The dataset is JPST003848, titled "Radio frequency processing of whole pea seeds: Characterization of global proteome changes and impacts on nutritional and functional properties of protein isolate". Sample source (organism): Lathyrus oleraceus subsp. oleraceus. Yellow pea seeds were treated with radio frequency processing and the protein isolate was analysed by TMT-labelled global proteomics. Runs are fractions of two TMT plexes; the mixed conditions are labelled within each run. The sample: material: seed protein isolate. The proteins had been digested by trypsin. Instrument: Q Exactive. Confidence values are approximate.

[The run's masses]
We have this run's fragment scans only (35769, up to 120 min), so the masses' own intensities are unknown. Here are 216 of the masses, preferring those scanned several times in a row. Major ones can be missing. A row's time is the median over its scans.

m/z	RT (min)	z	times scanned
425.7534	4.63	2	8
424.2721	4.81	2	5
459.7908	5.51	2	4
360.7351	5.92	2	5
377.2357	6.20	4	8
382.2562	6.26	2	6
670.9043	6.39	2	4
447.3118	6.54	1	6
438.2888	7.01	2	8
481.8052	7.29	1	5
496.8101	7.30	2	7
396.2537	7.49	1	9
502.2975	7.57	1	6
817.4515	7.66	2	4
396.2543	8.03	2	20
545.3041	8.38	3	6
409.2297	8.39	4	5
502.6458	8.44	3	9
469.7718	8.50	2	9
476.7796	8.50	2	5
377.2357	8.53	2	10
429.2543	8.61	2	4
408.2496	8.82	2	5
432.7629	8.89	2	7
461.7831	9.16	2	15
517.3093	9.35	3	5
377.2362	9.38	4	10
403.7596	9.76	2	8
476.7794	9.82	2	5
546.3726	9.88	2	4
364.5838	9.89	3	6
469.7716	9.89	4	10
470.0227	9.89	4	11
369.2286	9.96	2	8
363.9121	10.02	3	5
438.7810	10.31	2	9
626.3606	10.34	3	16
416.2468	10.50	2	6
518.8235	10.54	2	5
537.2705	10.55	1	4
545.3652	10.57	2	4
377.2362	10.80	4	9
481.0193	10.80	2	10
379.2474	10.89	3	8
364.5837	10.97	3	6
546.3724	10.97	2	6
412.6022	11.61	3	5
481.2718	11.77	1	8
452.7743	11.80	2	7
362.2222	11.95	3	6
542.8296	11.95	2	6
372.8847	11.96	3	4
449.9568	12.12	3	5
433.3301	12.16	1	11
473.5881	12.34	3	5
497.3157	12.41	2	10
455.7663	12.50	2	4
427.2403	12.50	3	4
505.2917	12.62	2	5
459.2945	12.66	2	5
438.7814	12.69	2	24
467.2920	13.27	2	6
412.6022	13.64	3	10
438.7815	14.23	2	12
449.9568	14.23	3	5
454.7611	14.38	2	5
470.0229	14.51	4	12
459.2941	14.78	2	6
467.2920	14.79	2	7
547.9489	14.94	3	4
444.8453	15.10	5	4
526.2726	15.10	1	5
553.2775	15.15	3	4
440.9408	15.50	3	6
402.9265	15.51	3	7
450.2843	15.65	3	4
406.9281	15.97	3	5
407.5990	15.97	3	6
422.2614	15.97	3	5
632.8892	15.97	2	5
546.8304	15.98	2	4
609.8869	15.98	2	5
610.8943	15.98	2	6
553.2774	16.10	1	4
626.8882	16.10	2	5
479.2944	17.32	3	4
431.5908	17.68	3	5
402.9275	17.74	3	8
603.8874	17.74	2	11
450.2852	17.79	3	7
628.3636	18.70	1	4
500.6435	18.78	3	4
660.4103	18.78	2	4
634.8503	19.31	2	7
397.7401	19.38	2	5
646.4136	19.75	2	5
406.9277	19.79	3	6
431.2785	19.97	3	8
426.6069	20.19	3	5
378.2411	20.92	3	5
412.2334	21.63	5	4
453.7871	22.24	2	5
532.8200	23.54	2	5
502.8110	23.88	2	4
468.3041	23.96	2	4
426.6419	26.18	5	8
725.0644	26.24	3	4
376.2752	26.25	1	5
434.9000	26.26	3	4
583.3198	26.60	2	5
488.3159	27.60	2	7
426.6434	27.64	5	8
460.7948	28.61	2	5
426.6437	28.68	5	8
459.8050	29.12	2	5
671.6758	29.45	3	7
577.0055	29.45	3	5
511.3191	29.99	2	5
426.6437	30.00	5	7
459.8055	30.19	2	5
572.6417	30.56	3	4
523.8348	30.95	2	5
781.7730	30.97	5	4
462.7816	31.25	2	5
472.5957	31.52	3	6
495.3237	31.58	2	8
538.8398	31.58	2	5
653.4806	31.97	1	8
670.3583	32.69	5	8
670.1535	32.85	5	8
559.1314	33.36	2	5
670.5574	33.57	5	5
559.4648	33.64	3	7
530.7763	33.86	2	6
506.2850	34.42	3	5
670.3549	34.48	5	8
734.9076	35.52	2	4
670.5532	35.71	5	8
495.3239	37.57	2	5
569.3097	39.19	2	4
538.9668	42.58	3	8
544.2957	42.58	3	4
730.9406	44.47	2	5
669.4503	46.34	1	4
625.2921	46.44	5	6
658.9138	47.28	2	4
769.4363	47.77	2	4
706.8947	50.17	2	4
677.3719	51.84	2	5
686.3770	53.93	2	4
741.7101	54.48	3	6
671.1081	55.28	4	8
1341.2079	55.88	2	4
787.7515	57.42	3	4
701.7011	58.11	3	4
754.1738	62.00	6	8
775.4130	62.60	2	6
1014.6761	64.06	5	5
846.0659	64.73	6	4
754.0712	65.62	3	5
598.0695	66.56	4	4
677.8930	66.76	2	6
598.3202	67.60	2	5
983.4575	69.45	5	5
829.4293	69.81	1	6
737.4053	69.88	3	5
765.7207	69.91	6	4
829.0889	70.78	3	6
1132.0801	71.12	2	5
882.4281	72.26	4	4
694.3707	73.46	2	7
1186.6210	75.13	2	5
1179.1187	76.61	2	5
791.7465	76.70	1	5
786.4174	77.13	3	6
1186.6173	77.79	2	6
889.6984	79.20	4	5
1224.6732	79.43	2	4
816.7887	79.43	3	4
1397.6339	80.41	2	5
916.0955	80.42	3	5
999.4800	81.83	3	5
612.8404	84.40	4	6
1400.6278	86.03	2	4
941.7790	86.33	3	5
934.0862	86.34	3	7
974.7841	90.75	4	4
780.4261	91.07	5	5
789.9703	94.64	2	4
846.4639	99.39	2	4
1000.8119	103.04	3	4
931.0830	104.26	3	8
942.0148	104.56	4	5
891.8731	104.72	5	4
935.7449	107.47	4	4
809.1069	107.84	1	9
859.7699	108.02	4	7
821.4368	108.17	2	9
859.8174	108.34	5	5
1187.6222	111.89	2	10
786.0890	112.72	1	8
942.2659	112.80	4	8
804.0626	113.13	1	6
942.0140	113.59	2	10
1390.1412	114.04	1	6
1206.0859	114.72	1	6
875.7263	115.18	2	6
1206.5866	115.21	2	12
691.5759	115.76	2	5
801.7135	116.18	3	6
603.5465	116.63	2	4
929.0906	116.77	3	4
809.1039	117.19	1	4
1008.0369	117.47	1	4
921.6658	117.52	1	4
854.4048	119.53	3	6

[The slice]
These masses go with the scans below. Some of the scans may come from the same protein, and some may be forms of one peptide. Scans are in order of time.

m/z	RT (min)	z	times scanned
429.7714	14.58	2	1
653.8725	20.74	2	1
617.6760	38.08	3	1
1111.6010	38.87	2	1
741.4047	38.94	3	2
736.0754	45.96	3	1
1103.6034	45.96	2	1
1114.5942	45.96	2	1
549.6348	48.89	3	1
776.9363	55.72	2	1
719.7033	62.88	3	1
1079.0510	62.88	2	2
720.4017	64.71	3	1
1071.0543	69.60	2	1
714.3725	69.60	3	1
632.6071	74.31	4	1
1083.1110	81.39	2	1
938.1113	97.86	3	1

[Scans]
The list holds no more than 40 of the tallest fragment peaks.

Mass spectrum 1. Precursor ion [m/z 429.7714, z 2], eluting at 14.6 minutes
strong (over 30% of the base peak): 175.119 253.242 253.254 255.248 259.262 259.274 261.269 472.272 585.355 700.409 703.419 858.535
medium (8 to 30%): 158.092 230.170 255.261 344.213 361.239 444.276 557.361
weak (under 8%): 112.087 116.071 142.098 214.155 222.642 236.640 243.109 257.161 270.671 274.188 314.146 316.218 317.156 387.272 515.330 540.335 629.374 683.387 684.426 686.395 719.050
Annotation: y1 +R (175.119), y2 +V (274.188), y3 +I (387.272), y5 +GA (515.330), b2 +(tmt)-GG (344.213), b4 +GA (472.272), b5 +I (585.355), b6 +V (684.426), y1-NH3 (158.092), y2-NH3 (257.161), a2 (316.218), a4 (444.276), a5 (557.361), precursor (858.535), R-NH3 immonium (112.087), whole tag (230.170)
Ranked matches:
  (tmt)-GGGAIVR | 95%
Source protein: DUF7745 domain-containing protein (KIW84_023704, A0A9D4YDM7)

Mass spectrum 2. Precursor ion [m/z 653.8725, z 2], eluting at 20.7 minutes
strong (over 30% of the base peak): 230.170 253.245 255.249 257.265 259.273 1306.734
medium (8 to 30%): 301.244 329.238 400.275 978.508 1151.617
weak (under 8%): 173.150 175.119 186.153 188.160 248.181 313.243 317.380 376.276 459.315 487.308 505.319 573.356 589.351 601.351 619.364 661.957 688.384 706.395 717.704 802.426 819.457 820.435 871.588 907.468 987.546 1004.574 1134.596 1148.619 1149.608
Annotation: y2 +K(tmt)E (505.319), y3 +N (619.364), y4 +S (706.395), y5 +N (820.435), y6 +S (907.468), y7 +A (978.508), b1 +(tmt)-V (329.238), b2 +A (400.275), b3 +S (487.308), b4 +N (601.351), b5 +S (688.384), b6 +N (802.426), a1 (301.244), a3 (459.315), a4 (573.356), precursor (1306.734), whole tag (230.170)
Ranked matches:
  (tmt)-VASNSNK(tmt)E | 99%
Source protein: Soyasaponin III rhamnosyltransferase (KIW84_015765, A0A9D5H1C9)

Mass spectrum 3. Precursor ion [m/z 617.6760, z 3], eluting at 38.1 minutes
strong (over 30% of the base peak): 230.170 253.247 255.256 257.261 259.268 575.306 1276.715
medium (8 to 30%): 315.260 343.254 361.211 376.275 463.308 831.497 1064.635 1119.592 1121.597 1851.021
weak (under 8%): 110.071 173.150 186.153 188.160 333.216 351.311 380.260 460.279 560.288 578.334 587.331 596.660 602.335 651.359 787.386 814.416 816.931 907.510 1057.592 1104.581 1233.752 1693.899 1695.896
Annotation: y1 +K(tmt) (376.275), y2 +S (463.308), y3 +D (578.334), y5 +EK(tmt) (1064.635), y7 +PD (1276.715), b1 +(tmt)-M (361.211), b2 +V (460.279), b3 +D (575.306), b5 +PD (787.386), a1 (333.216), precursor (1851.021), internal DEK(tmt) (602.335), internal PDEK(tmt)D (814.416), whole tag (230.170)
Ranked matches:
  (tmt)-MVDPDEK(tmt)DSK(tmt) | 99%
Source protein: thioredoxin-dependent peroxiredoxin (KIW84_072235, A0A9D4ZWX1)

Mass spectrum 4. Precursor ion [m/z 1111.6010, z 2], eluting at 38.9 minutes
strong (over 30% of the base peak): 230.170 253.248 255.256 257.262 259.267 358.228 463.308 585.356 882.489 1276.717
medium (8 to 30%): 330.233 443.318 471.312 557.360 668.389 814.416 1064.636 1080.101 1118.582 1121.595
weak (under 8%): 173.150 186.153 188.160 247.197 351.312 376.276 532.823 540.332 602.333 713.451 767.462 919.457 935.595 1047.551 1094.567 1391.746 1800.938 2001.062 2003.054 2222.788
Relative to scan 3, this peptide measures about 371.18 Da heavier. Shared peaks include scan 3's y1, y2, y5 and y7.
Annotation: y1 +K(tmt) (376.276), y2 +S (463.308), y4 +K(tmt)D (935.595), y5 +E (1064.636), y7 +PD (1276.717), y8 +D (1391.746), b1 +(tmt)-Q (358.228), b2 +L (471.312), b3 +N (585.356), b4-CH4SO (668.389), b5-CH4SO (767.462), b6-CH4SO (882.489), b8-CH4SO (1094.567), a1 (330.233), a2 (443.318), a3 (557.360), internal DEK(tmt) (602.333), internal PDEK(tmt)D (814.416), whole tag (230.170)
Ranked matches:
  (tmt)-QLNM(ox)VDPDEK(tmt)DSK(tmt) | 99%
Source protein: thioredoxin-dependent peroxiredoxin (KIW84_072235, A0A9D4ZWX1)

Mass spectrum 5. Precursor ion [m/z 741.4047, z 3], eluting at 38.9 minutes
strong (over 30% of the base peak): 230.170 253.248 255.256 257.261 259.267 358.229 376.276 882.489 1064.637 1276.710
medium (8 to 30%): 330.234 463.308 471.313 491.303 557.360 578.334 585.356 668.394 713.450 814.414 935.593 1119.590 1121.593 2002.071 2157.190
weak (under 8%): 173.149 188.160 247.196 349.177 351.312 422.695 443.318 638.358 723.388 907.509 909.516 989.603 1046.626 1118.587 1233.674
Same neutral mass as scan 4, in a different charge state and at about the same time. Recurring here: scan 4's b1, b2, b3, y1, y2, y4, y5 and y7.
Annotation: y1 +K(tmt) (376.276), y2 +S (463.308), y3 +D (578.334), y4 +K(tmt) (935.593), y5 +E (1064.637), y7 +PD (1276.710), b1 +(tmt)-Q (358.229), b2 +L (471.313), b3 +N (585.356), y5-H2O (1046.626), b4-CH4SO (668.394), b6-CH4SO (882.489), a1 (330.234), a2 (443.318), a3 (557.360), internal PDEK(tmt)D (814.414), whole tag (230.170)
Ranked matches:
  (tmt)-QLNM(ox)VDPDEK(tmt)DSK(tmt) | 99%
Source protein: thioredoxin-dependent peroxiredoxin (KIW84_072235, A0A9D4ZWX1)

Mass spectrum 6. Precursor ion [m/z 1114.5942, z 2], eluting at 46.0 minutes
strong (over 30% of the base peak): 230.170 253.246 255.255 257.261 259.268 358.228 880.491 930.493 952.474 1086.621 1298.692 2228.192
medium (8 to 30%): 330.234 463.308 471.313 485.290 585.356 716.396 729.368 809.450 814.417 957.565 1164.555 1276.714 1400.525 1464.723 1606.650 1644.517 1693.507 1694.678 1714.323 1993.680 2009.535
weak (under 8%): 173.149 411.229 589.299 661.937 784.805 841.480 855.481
Relative to scan 5, this peptide measures about 5.98 Da heavier. Shared peaks include scan 5's b1, b2, b3 and y2.
Annotation: y2 +SK(tmt) (463.308), y4 +K(tmt)D(na) (957.565), y5 +E (1086.621), y7 +PD (1298.692), b1 +(tmt)-Q (358.228), b2 +L (471.313), b3 +N (585.356), b4 +M (716.396), b6 +VD (930.493), a1 (330.234), precursor (2228.192), whole tag (230.170)
Ranked matches:
  (tmt)-QLNMVDPDEK(tmt)DSK(tmt) and a sodium ion in place of a proton (+21.982 Da), position not fixed by the fragments | 90%
Source protein: thioredoxin-dependent peroxiredoxin (KIW84_072235, A0A9D4ZWX1)

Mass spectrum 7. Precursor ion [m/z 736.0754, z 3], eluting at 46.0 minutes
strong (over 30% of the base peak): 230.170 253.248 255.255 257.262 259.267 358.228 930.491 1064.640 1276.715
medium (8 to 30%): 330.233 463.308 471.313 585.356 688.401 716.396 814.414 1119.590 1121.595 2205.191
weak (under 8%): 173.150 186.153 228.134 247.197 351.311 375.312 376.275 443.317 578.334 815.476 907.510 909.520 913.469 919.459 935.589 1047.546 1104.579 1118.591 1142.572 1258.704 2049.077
Against scan 4, the neutral mass is about 15.98 Da lighter. Shared peaks include scan 4's b1, b2, b3, y1, y2, y4, y5 and y7.
Annotation: y1 +K(tmt) (376.275), y2 +S (463.308), y3 +D (578.334), y4 +K(tmt) (935.589), y5 +E (1064.640), y7 +PD (1276.715), b1 +(tmt)-Q (358.228), b2 +L (471.313), b3 +N (585.356), b4 +M (716.396), b6 +VD (930.491), b8 +PD (1142.572), y7-H2O (1258.704), b6-NH3 (913.469), a1 (330.233), a2 (443.317), a4 (688.401), internal PDEK(tmt)D (814.414), whole tag (230.170)
Ranked matches:
  (tmt)-QLNMVDPDEK(tmt)DSK(tmt) | 99%
Source protein: thioredoxin-dependent peroxiredoxin (KIW84_072235, A0A9D4ZWX1)

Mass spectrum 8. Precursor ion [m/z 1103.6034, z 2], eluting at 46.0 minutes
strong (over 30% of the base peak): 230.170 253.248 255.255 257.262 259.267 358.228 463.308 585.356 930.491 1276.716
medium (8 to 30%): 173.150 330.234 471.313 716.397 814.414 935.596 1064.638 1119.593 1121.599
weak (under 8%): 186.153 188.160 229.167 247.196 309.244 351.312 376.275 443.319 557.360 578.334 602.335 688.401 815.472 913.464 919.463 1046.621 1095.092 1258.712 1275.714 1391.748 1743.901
The same neutral mass as scan 7, at another charge and at about the same time. The peaks in common include scan 7's b4, b6, y1, y2, y3, y4, y5 and y7.
Annotation: y1 +K(tmt) (376.275), y2 +S (463.308), y3 +D (578.334), y4 +K(tmt) (935.596), y5 +E (1064.638), y7 +PD (1276.716), y8 +D (1391.748), b1 +(tmt)-Q (358.228), b2 +L (471.313), b3 +N (585.356), b4 +M (716.397), b5 +V (815.472), b6 +D (930.491), b11 (1743.901), y5-H2O (1046.621), y7-H2O (1258.712), b6-NH3 (913.464), a1 (330.234), a2 (443.319), a3 (557.360), a4 (688.401), precursor-NH3++ (1095.092), internal DEK(tmt) (602.335), internal PDEK(tmt)D (814.414), whole tag (230.170)
Ranked matches:
  (tmt)-QLNMVDPDEK(tmt)DSK(tmt) | 99%
Source protein: thioredoxin-dependent peroxiredoxin (KIW84_072235, A0A9D4ZWX1)

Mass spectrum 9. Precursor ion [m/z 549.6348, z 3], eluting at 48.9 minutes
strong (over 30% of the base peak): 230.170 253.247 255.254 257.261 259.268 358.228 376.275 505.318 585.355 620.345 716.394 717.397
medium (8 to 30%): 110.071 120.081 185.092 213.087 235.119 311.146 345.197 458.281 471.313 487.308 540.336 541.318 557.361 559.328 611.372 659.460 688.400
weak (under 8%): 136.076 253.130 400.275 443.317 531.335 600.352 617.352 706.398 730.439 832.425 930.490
Against scan 8, this peptide measures about 559.31 Da lighter. Shared peaks include scan 8's b1, b2, b3, b4, b6 and y1. Moved by the same mass: that scan's y5 to 505.318 (y2 here), y7 to 717.397 (y4 here), y8 to 832.425 (y5 here).
Annotation: y1 +K(tmt) (376.275), y2 +E (505.318), y3 +D (620.345), y4 +P (717.397), y5 +D (832.425), b1 +(tmt)-Q (358.228), b2 +L (471.313), b3 +N (585.355), b4 +M (716.394), b6 +VD (930.490), y2-H2O (487.308), a2 (443.317), a3 (557.361), a4 (688.400), internal DP-CO (185.092), internal DP (213.087), whole tag (230.170)
Ranked matches:
  (tmt)-QLNMVDPDEK(tmt) | 99%
Source protein: thioredoxin-dependent peroxiredoxin (KIW84_072235, A0A9D4ZWX1)

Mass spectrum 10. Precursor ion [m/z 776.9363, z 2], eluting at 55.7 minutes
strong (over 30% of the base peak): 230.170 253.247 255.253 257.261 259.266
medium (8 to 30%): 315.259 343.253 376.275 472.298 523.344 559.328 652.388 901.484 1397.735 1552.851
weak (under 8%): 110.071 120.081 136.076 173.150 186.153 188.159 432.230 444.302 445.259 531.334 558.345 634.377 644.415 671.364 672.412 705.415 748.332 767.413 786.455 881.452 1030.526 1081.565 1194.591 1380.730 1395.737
Annotation: y1 +K(tmt) (376.275), y2 +F (523.344), y3 +E (652.388), y4 +D (767.413), y5 +N (881.452), y7 +SI (1081.565), b1 +(tmt)-L (343.253), b2 +E (472.298), b3 +S (559.328), b4 +I (672.412), b5 +N (786.455), b6 +D (901.484), b7 +E (1030.526), y3-H2O (634.377), y5-H2O++ (432.230), a1 (315.259), a2 (444.302), a3 (531.334), a4 (644.415), precursor (1552.851), F immonium (120.081), whole tag (230.170)
Ranked matches:
  (tmt)-LESINDEFK(tmt) | 99%
Source protein: Succinate dehydrogenase [ubiquinone] iron-sulfur subunit, mitochondrial (KIW84_035142, A0A9D4Y0G3)

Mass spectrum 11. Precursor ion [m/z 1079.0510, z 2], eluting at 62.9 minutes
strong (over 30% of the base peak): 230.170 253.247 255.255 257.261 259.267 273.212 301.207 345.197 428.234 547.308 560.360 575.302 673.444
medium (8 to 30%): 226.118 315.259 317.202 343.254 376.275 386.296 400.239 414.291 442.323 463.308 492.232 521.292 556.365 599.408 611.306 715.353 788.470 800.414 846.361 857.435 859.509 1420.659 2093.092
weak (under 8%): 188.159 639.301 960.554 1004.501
Annotation: y1 +K(tmt) (376.275), y2 +S (463.308), y3 +P (560.360), y4 +L (673.444), y5 +D (788.470), y6 +A (859.509), y7 +T (960.554), b1 +(tmt)-D (345.197), b2 +M(ox) (492.232), b3 +F (639.301), b2-CH4SO (428.234), b3-CH4SO (575.302), b5-CH4SO (800.414), b6-CH4SO (857.435), b7-CH4SO (1004.501), b11-CH4SO (1420.659), a1 (317.202), a3 (611.306), whole tag (230.170)
Ranked matches:
  (tmt)-DM(ox)FPQGFETADLPSK(tmt) | 99%
Source protein: thioredoxin-dependent peroxiredoxin (KIW84_072235, A0A9D4ZWX1)

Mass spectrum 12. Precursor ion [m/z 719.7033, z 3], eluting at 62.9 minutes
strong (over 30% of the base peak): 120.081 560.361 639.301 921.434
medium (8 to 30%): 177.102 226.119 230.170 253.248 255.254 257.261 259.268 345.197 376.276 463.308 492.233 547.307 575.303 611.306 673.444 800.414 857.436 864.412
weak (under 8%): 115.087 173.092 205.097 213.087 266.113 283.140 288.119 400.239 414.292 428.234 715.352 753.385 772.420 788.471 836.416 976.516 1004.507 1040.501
Same neutral mass as scan 11, at another charge and at about the same time. Recurring here: that scan's b1, b2, b3, y1, y2, y3, y4 and y5.
Annotation: y1 +K(tmt) (376.276), y2 +S (463.308), y3 +P (560.361), y4 +L (673.444), y5 +D (788.471), b1 +(tmt)-D (345.197), b2 +M(ox) (492.233), b3 +F (639.301), b5 +PQ (864.412), b6 +G (921.434), b2-CH4SO (428.234), b3-CH4SO (575.303), b5-CH4SO (800.414), b6-CH4SO (857.436), b7-CH4SO (1004.507), a3 (611.306), a5 (836.416), internal TA (173.092), internal GF-CO (177.102), internal GF (205.097), internal PQ (226.119), internal PQG (283.140), internal TAD (288.119), F immonium (120.081), whole tag (230.170)
Ranked matches:
  (tmt)-DM(ox)FPQGFETADLPSK(tmt) | 99%
Source protein: thioredoxin-dependent peroxiredoxin (KIW84_072235, A0A9D4ZWX1)

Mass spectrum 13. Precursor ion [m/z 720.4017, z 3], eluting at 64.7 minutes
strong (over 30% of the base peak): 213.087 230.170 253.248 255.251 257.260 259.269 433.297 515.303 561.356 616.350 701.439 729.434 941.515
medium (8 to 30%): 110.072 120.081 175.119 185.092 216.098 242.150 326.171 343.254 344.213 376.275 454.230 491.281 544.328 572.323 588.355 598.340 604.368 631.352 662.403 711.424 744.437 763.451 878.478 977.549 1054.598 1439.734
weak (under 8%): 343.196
Annotation: y1 +K(tmt) (376.275), y2 +G (433.297), y3 +Q (561.356), y4 +T (662.403), y5 +T (763.451), y6 +D (878.478), y7 +V (977.549), b1 +(tmt)-I (343.254), b3 +GD (515.303), b4 +T (616.350), b5 +I (729.434), b7 +PD (941.515), b8 +L (1054.598), y3-NH3 (544.328), b4-H2O (598.340), b5-H2O (711.424), a4 (588.355), a5 (701.439), internal PD-CO (185.092), internal PD (213.087), internal LQ (242.150), internal IPD (326.171), internal PDLQ (454.230), whole tag (230.170)
Ranked matches:
  (tmt)-IGDTIPDLQVDTTQGK(tmt) | 99%
Source protein: thioredoxin-dependent peroxiredoxin (KIW84_072235, A0A9D4ZWX1)

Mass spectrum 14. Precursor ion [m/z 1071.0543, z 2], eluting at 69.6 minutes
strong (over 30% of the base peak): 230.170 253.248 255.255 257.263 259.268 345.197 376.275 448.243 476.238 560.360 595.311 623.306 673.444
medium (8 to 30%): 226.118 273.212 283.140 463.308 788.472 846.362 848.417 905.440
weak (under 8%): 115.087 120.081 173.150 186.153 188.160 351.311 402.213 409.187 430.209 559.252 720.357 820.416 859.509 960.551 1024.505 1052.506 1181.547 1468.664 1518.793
Relative to scan 11, the neutral mass is about 15.99 Da lighter. Shared peaks include that scan's b1, y1, y2, y3, y4, y5, y6 and y7. Shifted by that mass: scan 11's b2 to 476.238, b3 to 623.306.
Annotation: y1 +K(tmt) (376.275), y2 +S (463.308), y3 +P (560.360), y4 +L (673.444), y5 +D (788.472), y6 +A (859.509), y7 +T (960.551), y12 (1518.793), b1 +(tmt)-D (345.197), b2 +M (476.238), b3 +F (623.306), b4 +P (720.357), b5 +Q (848.417), b6 +G (905.440), b7 +F (1052.506), b8 +E (1181.547), b11 +TAD (1468.664), a2 (448.243), a3 (595.311), a5 (820.416), a7 (1024.505), internal PQ (226.118), internal PQG (283.140), internal FPQG (430.209), internal PQGFE (559.252), F immonium (120.081), whole tag (230.170)
Ranked matches:
  (tmt)-DMFPQGFETADLPSK(tmt) | 99%
Source protein: thioredoxin-dependent peroxiredoxin (KIW84_072235, A0A9D4ZWX1)

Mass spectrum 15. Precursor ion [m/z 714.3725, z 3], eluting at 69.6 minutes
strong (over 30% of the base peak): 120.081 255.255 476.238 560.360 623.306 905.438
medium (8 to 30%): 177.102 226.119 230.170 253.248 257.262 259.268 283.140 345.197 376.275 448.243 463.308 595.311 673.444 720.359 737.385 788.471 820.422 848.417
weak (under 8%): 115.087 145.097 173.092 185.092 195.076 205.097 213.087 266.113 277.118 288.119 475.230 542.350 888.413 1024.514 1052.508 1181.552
Same neutral mass as scan 14, in a different charge state and at about the same time. The peaks in common include that scan's b6, b7, b8, y1, y2, y3, y4 and y5.
Annotation: y1 +K(tmt) (376.275), y2 +S (463.308), y3 +P (560.360), y4 +L (673.444), y5 +D (788.471), b1 +(tmt)-D (345.197), b2 +M (476.238), b3 +F (623.306), b4 +P (720.359), b5 +Q (848.417), b6 +G (905.438), b7 +F (1052.508), b8 +E (1181.552), y3-H2O (542.350), b6-NH3 (888.413), a2 (448.243), a3 (595.311), a5 (820.422), a7 (1024.514), internal TA-CO (145.097), internal TA (173.092), internal GF-CO (177.102), internal PS (185.092), internal GF (205.097), internal PQ (226.119), internal FE (277.118), internal PQG (283.140), internal TAD (288.119), F immonium (120.081), whole tag (230.170)
Ranked matches:
  (tmt)-DMFPQGFETADLPSK(tmt) | 99%
Source protein: thioredoxin-dependent peroxiredoxin (KIW84_072235, A0A9D4ZWX1)

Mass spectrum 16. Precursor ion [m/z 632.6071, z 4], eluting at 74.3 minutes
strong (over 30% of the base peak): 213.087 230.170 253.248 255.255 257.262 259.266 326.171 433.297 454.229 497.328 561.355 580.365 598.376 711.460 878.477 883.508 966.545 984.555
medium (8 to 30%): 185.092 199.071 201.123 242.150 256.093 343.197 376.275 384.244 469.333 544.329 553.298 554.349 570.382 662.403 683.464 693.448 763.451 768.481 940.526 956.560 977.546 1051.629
Against scan 13, the neutral mass is about 368.22 Da heavier. Recurring here: scan 13's y1, y2, y3, y4, y5, y6 and y7. Moved by the same mass: scan 13's b1 to 711.460 (b5 here), b3 to 883.508 (b7 here), b4 to 984.555 (b8 here).
Annotation: y1 +K(tmt) (376.275), y2 +G (433.297), y3 +Q (561.355), y4 +T (662.403), y5 +T (763.451), y6 +D (878.477), y7 +V (977.546), b2 +(tmt)-PG (384.244), b3 +L (497.328), b4 +T (598.376), b5 +I (711.460), b6 +G (768.481), b7 +D (883.508), b8 +T (984.555), y3-NH3 (544.329), b4-H2O (580.365), b5-H2O (693.448), b8-H2O (966.545), a3 (469.333), a4 (570.382), a5 (683.464), a8 (956.560), internal PD-CO (185.092), internal PD (213.087), internal LQ (242.150), internal IPD (326.171), internal PDLQ (454.229), internal PDLQV (553.298), whole tag (230.170)
Ranked matches:
  (tmt)-PGLTIGDTIPDLQVDTTQGK(tmt) | 98%
Source protein: thioredoxin-dependent peroxiredoxin (KIW84_072235, A0A9D4ZWX1)

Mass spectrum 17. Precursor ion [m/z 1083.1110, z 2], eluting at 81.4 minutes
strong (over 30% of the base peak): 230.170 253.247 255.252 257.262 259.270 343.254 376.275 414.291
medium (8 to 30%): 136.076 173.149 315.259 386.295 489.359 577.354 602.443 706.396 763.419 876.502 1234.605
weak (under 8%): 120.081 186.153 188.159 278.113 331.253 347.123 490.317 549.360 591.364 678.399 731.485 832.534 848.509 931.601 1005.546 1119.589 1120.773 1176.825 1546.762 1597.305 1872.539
Annotation: y1 +K(tmt) (376.275), y2 +L (489.359), y3 +I (602.443), y4 +E (731.485), y5 +T (832.534), y6 +V (931.601), b1 +(tmt)-L (343.254), b2 +A (414.291), b3 +Y (577.354), b4 +E (706.396), b5 +G (763.419), b6 +L (876.502), b7 +E (1005.546), b8 +N (1119.589), b9 +D (1234.605), a1 (315.259), a2 (386.295), a3 (549.360), a4 (678.399), a6 (848.509), Y immonium (136.076), whole tag (230.170)
Ranked matches:
  (tmt)-LAYEGLENDVTEILK(tmt) | 99%
Source protein: Soyasaponin III rhamnosyltransferase (KIW84_015765, A0A9D5H1C9)

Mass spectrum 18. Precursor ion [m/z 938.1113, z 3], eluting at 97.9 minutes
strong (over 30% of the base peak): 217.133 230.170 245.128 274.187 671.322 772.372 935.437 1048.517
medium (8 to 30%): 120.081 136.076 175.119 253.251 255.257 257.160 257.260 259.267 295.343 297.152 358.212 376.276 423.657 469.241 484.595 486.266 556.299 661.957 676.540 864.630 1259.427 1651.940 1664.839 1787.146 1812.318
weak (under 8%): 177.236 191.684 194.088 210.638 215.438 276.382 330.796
Annotation: y1 +R (175.119), y2 +V (274.187), y4 +PD (486.266), b2 +[+229.1629]-YY (556.299), b3 +D (671.322), b4 +T (772.372), b5 +Y (935.437), b6 +L (1048.517), y2-NH3 (257.160), y4-NH3 (469.241), internal PF-CO (217.133), internal PF (245.128), internal LPF (358.212), F immonium (120.081), Y immonium (136.076), whole tag (230.170)
Ranked matches:
  [+229.1629]-YYDTYLPFLLEAC[+45.9877]NDETPDVR | 90%
Source protein: Uncharacterized protein (KIW84_071839, A0A9D4VKG7)

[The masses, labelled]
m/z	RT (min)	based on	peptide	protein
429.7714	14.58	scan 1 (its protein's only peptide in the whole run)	(tmt)-GGGAIVR	DUF7745 domain-containing protein (A0A9D4YDM7) (rests on one peptide)
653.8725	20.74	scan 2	(tmt)-VASNSNK(tmt)E	Soyasaponin III rhamnosyltransferase (A0A9D5H1C9)
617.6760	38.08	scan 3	(tmt)-MVDPDEK(tmt)DSK(tmt)	thioredoxin-dependent peroxiredoxin (A0A9D4ZWX1)
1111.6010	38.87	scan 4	(tmt)-QLNM(ox)VDPDEK(tmt)DSK(tmt)	thioredoxin-dependent peroxiredoxin (A0A9D4ZWX1)
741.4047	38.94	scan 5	(tmt)-QLNM(ox)VDPDEK(tmt)DSK(tmt)	thioredoxin-dependent peroxiredoxin (A0A9D4ZWX1)
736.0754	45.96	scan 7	(tmt)-QLNMVDPDEK(tmt)DSK(tmt)	thioredoxin-dependent peroxiredoxin (A0A9D4ZWX1)
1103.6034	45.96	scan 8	(tmt)-QLNMVDPDEK(tmt)DSK(tmt)	thioredoxin-dependent peroxiredoxin (A0A9D4ZWX1)
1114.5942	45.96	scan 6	(tmt)-QLNMVDPDEK(tmt)DSK(tmt) with a sodium ion in place of a proton (+21.982 Da) (unlocalised)	thioredoxin-dependent peroxiredoxin (A0A9D4ZWX1)
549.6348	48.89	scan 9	(tmt)-QLNMVDPDEK(tmt)	thioredoxin-dependent peroxiredoxin (A0A9D4ZWX1)
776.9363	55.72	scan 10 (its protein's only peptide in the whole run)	(tmt)-LESINDEFK(tmt)	Succinate dehydrogenase [ubiquinone] iron-sulfur subunit, mitochondrial (A0A9D4Y0G3) (rests on one peptide)
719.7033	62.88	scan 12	(tmt)-DM(ox)FPQGFETADLPSK(tmt)	thioredoxin-dependent peroxiredoxin (A0A9D4ZWX1)
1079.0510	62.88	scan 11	(tmt)-DM(ox)FPQGFETADLPSK(tmt)	thioredoxin-dependent peroxiredoxin (A0A9D4ZWX1)
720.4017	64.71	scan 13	(tmt)-IGDTIPDLQVDTTQGK(tmt)	thioredoxin-dependent peroxiredoxin (A0A9D4ZWX1)
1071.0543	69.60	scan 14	(tmt)-DMFPQGFETADLPSK(tmt)	thioredoxin-dependent peroxiredoxin (A0A9D4ZWX1)
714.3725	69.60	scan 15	(tmt)-DMFPQGFETADLPSK(tmt)	thioredoxin-dependent peroxiredoxin (A0A9D4ZWX1)
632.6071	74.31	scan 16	(tmt)-PGLTIGDTIPDLQVDTTQGK(tmt)	thioredoxin-dependent peroxiredoxin (A0A9D4ZWX1)
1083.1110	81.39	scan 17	(tmt)-LAYEGLENDVTEILK(tmt)	Soyasaponin III rhamnosyltransferase (A0A9D5H1C9)
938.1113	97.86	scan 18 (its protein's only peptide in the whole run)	[+229.1629]-YYDTYLPFLLEAC[+45.9877]NDETPDVR	Uncharacterized protein (A0A9D4VKG7) (rests on one peptide)

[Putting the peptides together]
- Scans 2 and 17: 2 peptides of Soyasaponin III rhamnosyltransferase (KIW84_015765, A0A9D5H1C9). These scans cover residues 107-121 and 474-481 of its 481 residues.
- Scans 3, 4, 5, 6, 7, 8, 9, 11, 12, 13, 14, 15 and 16: 6 peptides of thioredoxin-dependent peroxiredoxin (KIW84_072235, A0A9D4ZWX1). These scans cover residues 12-31, 119-131 and 205-219 of its 228 residues.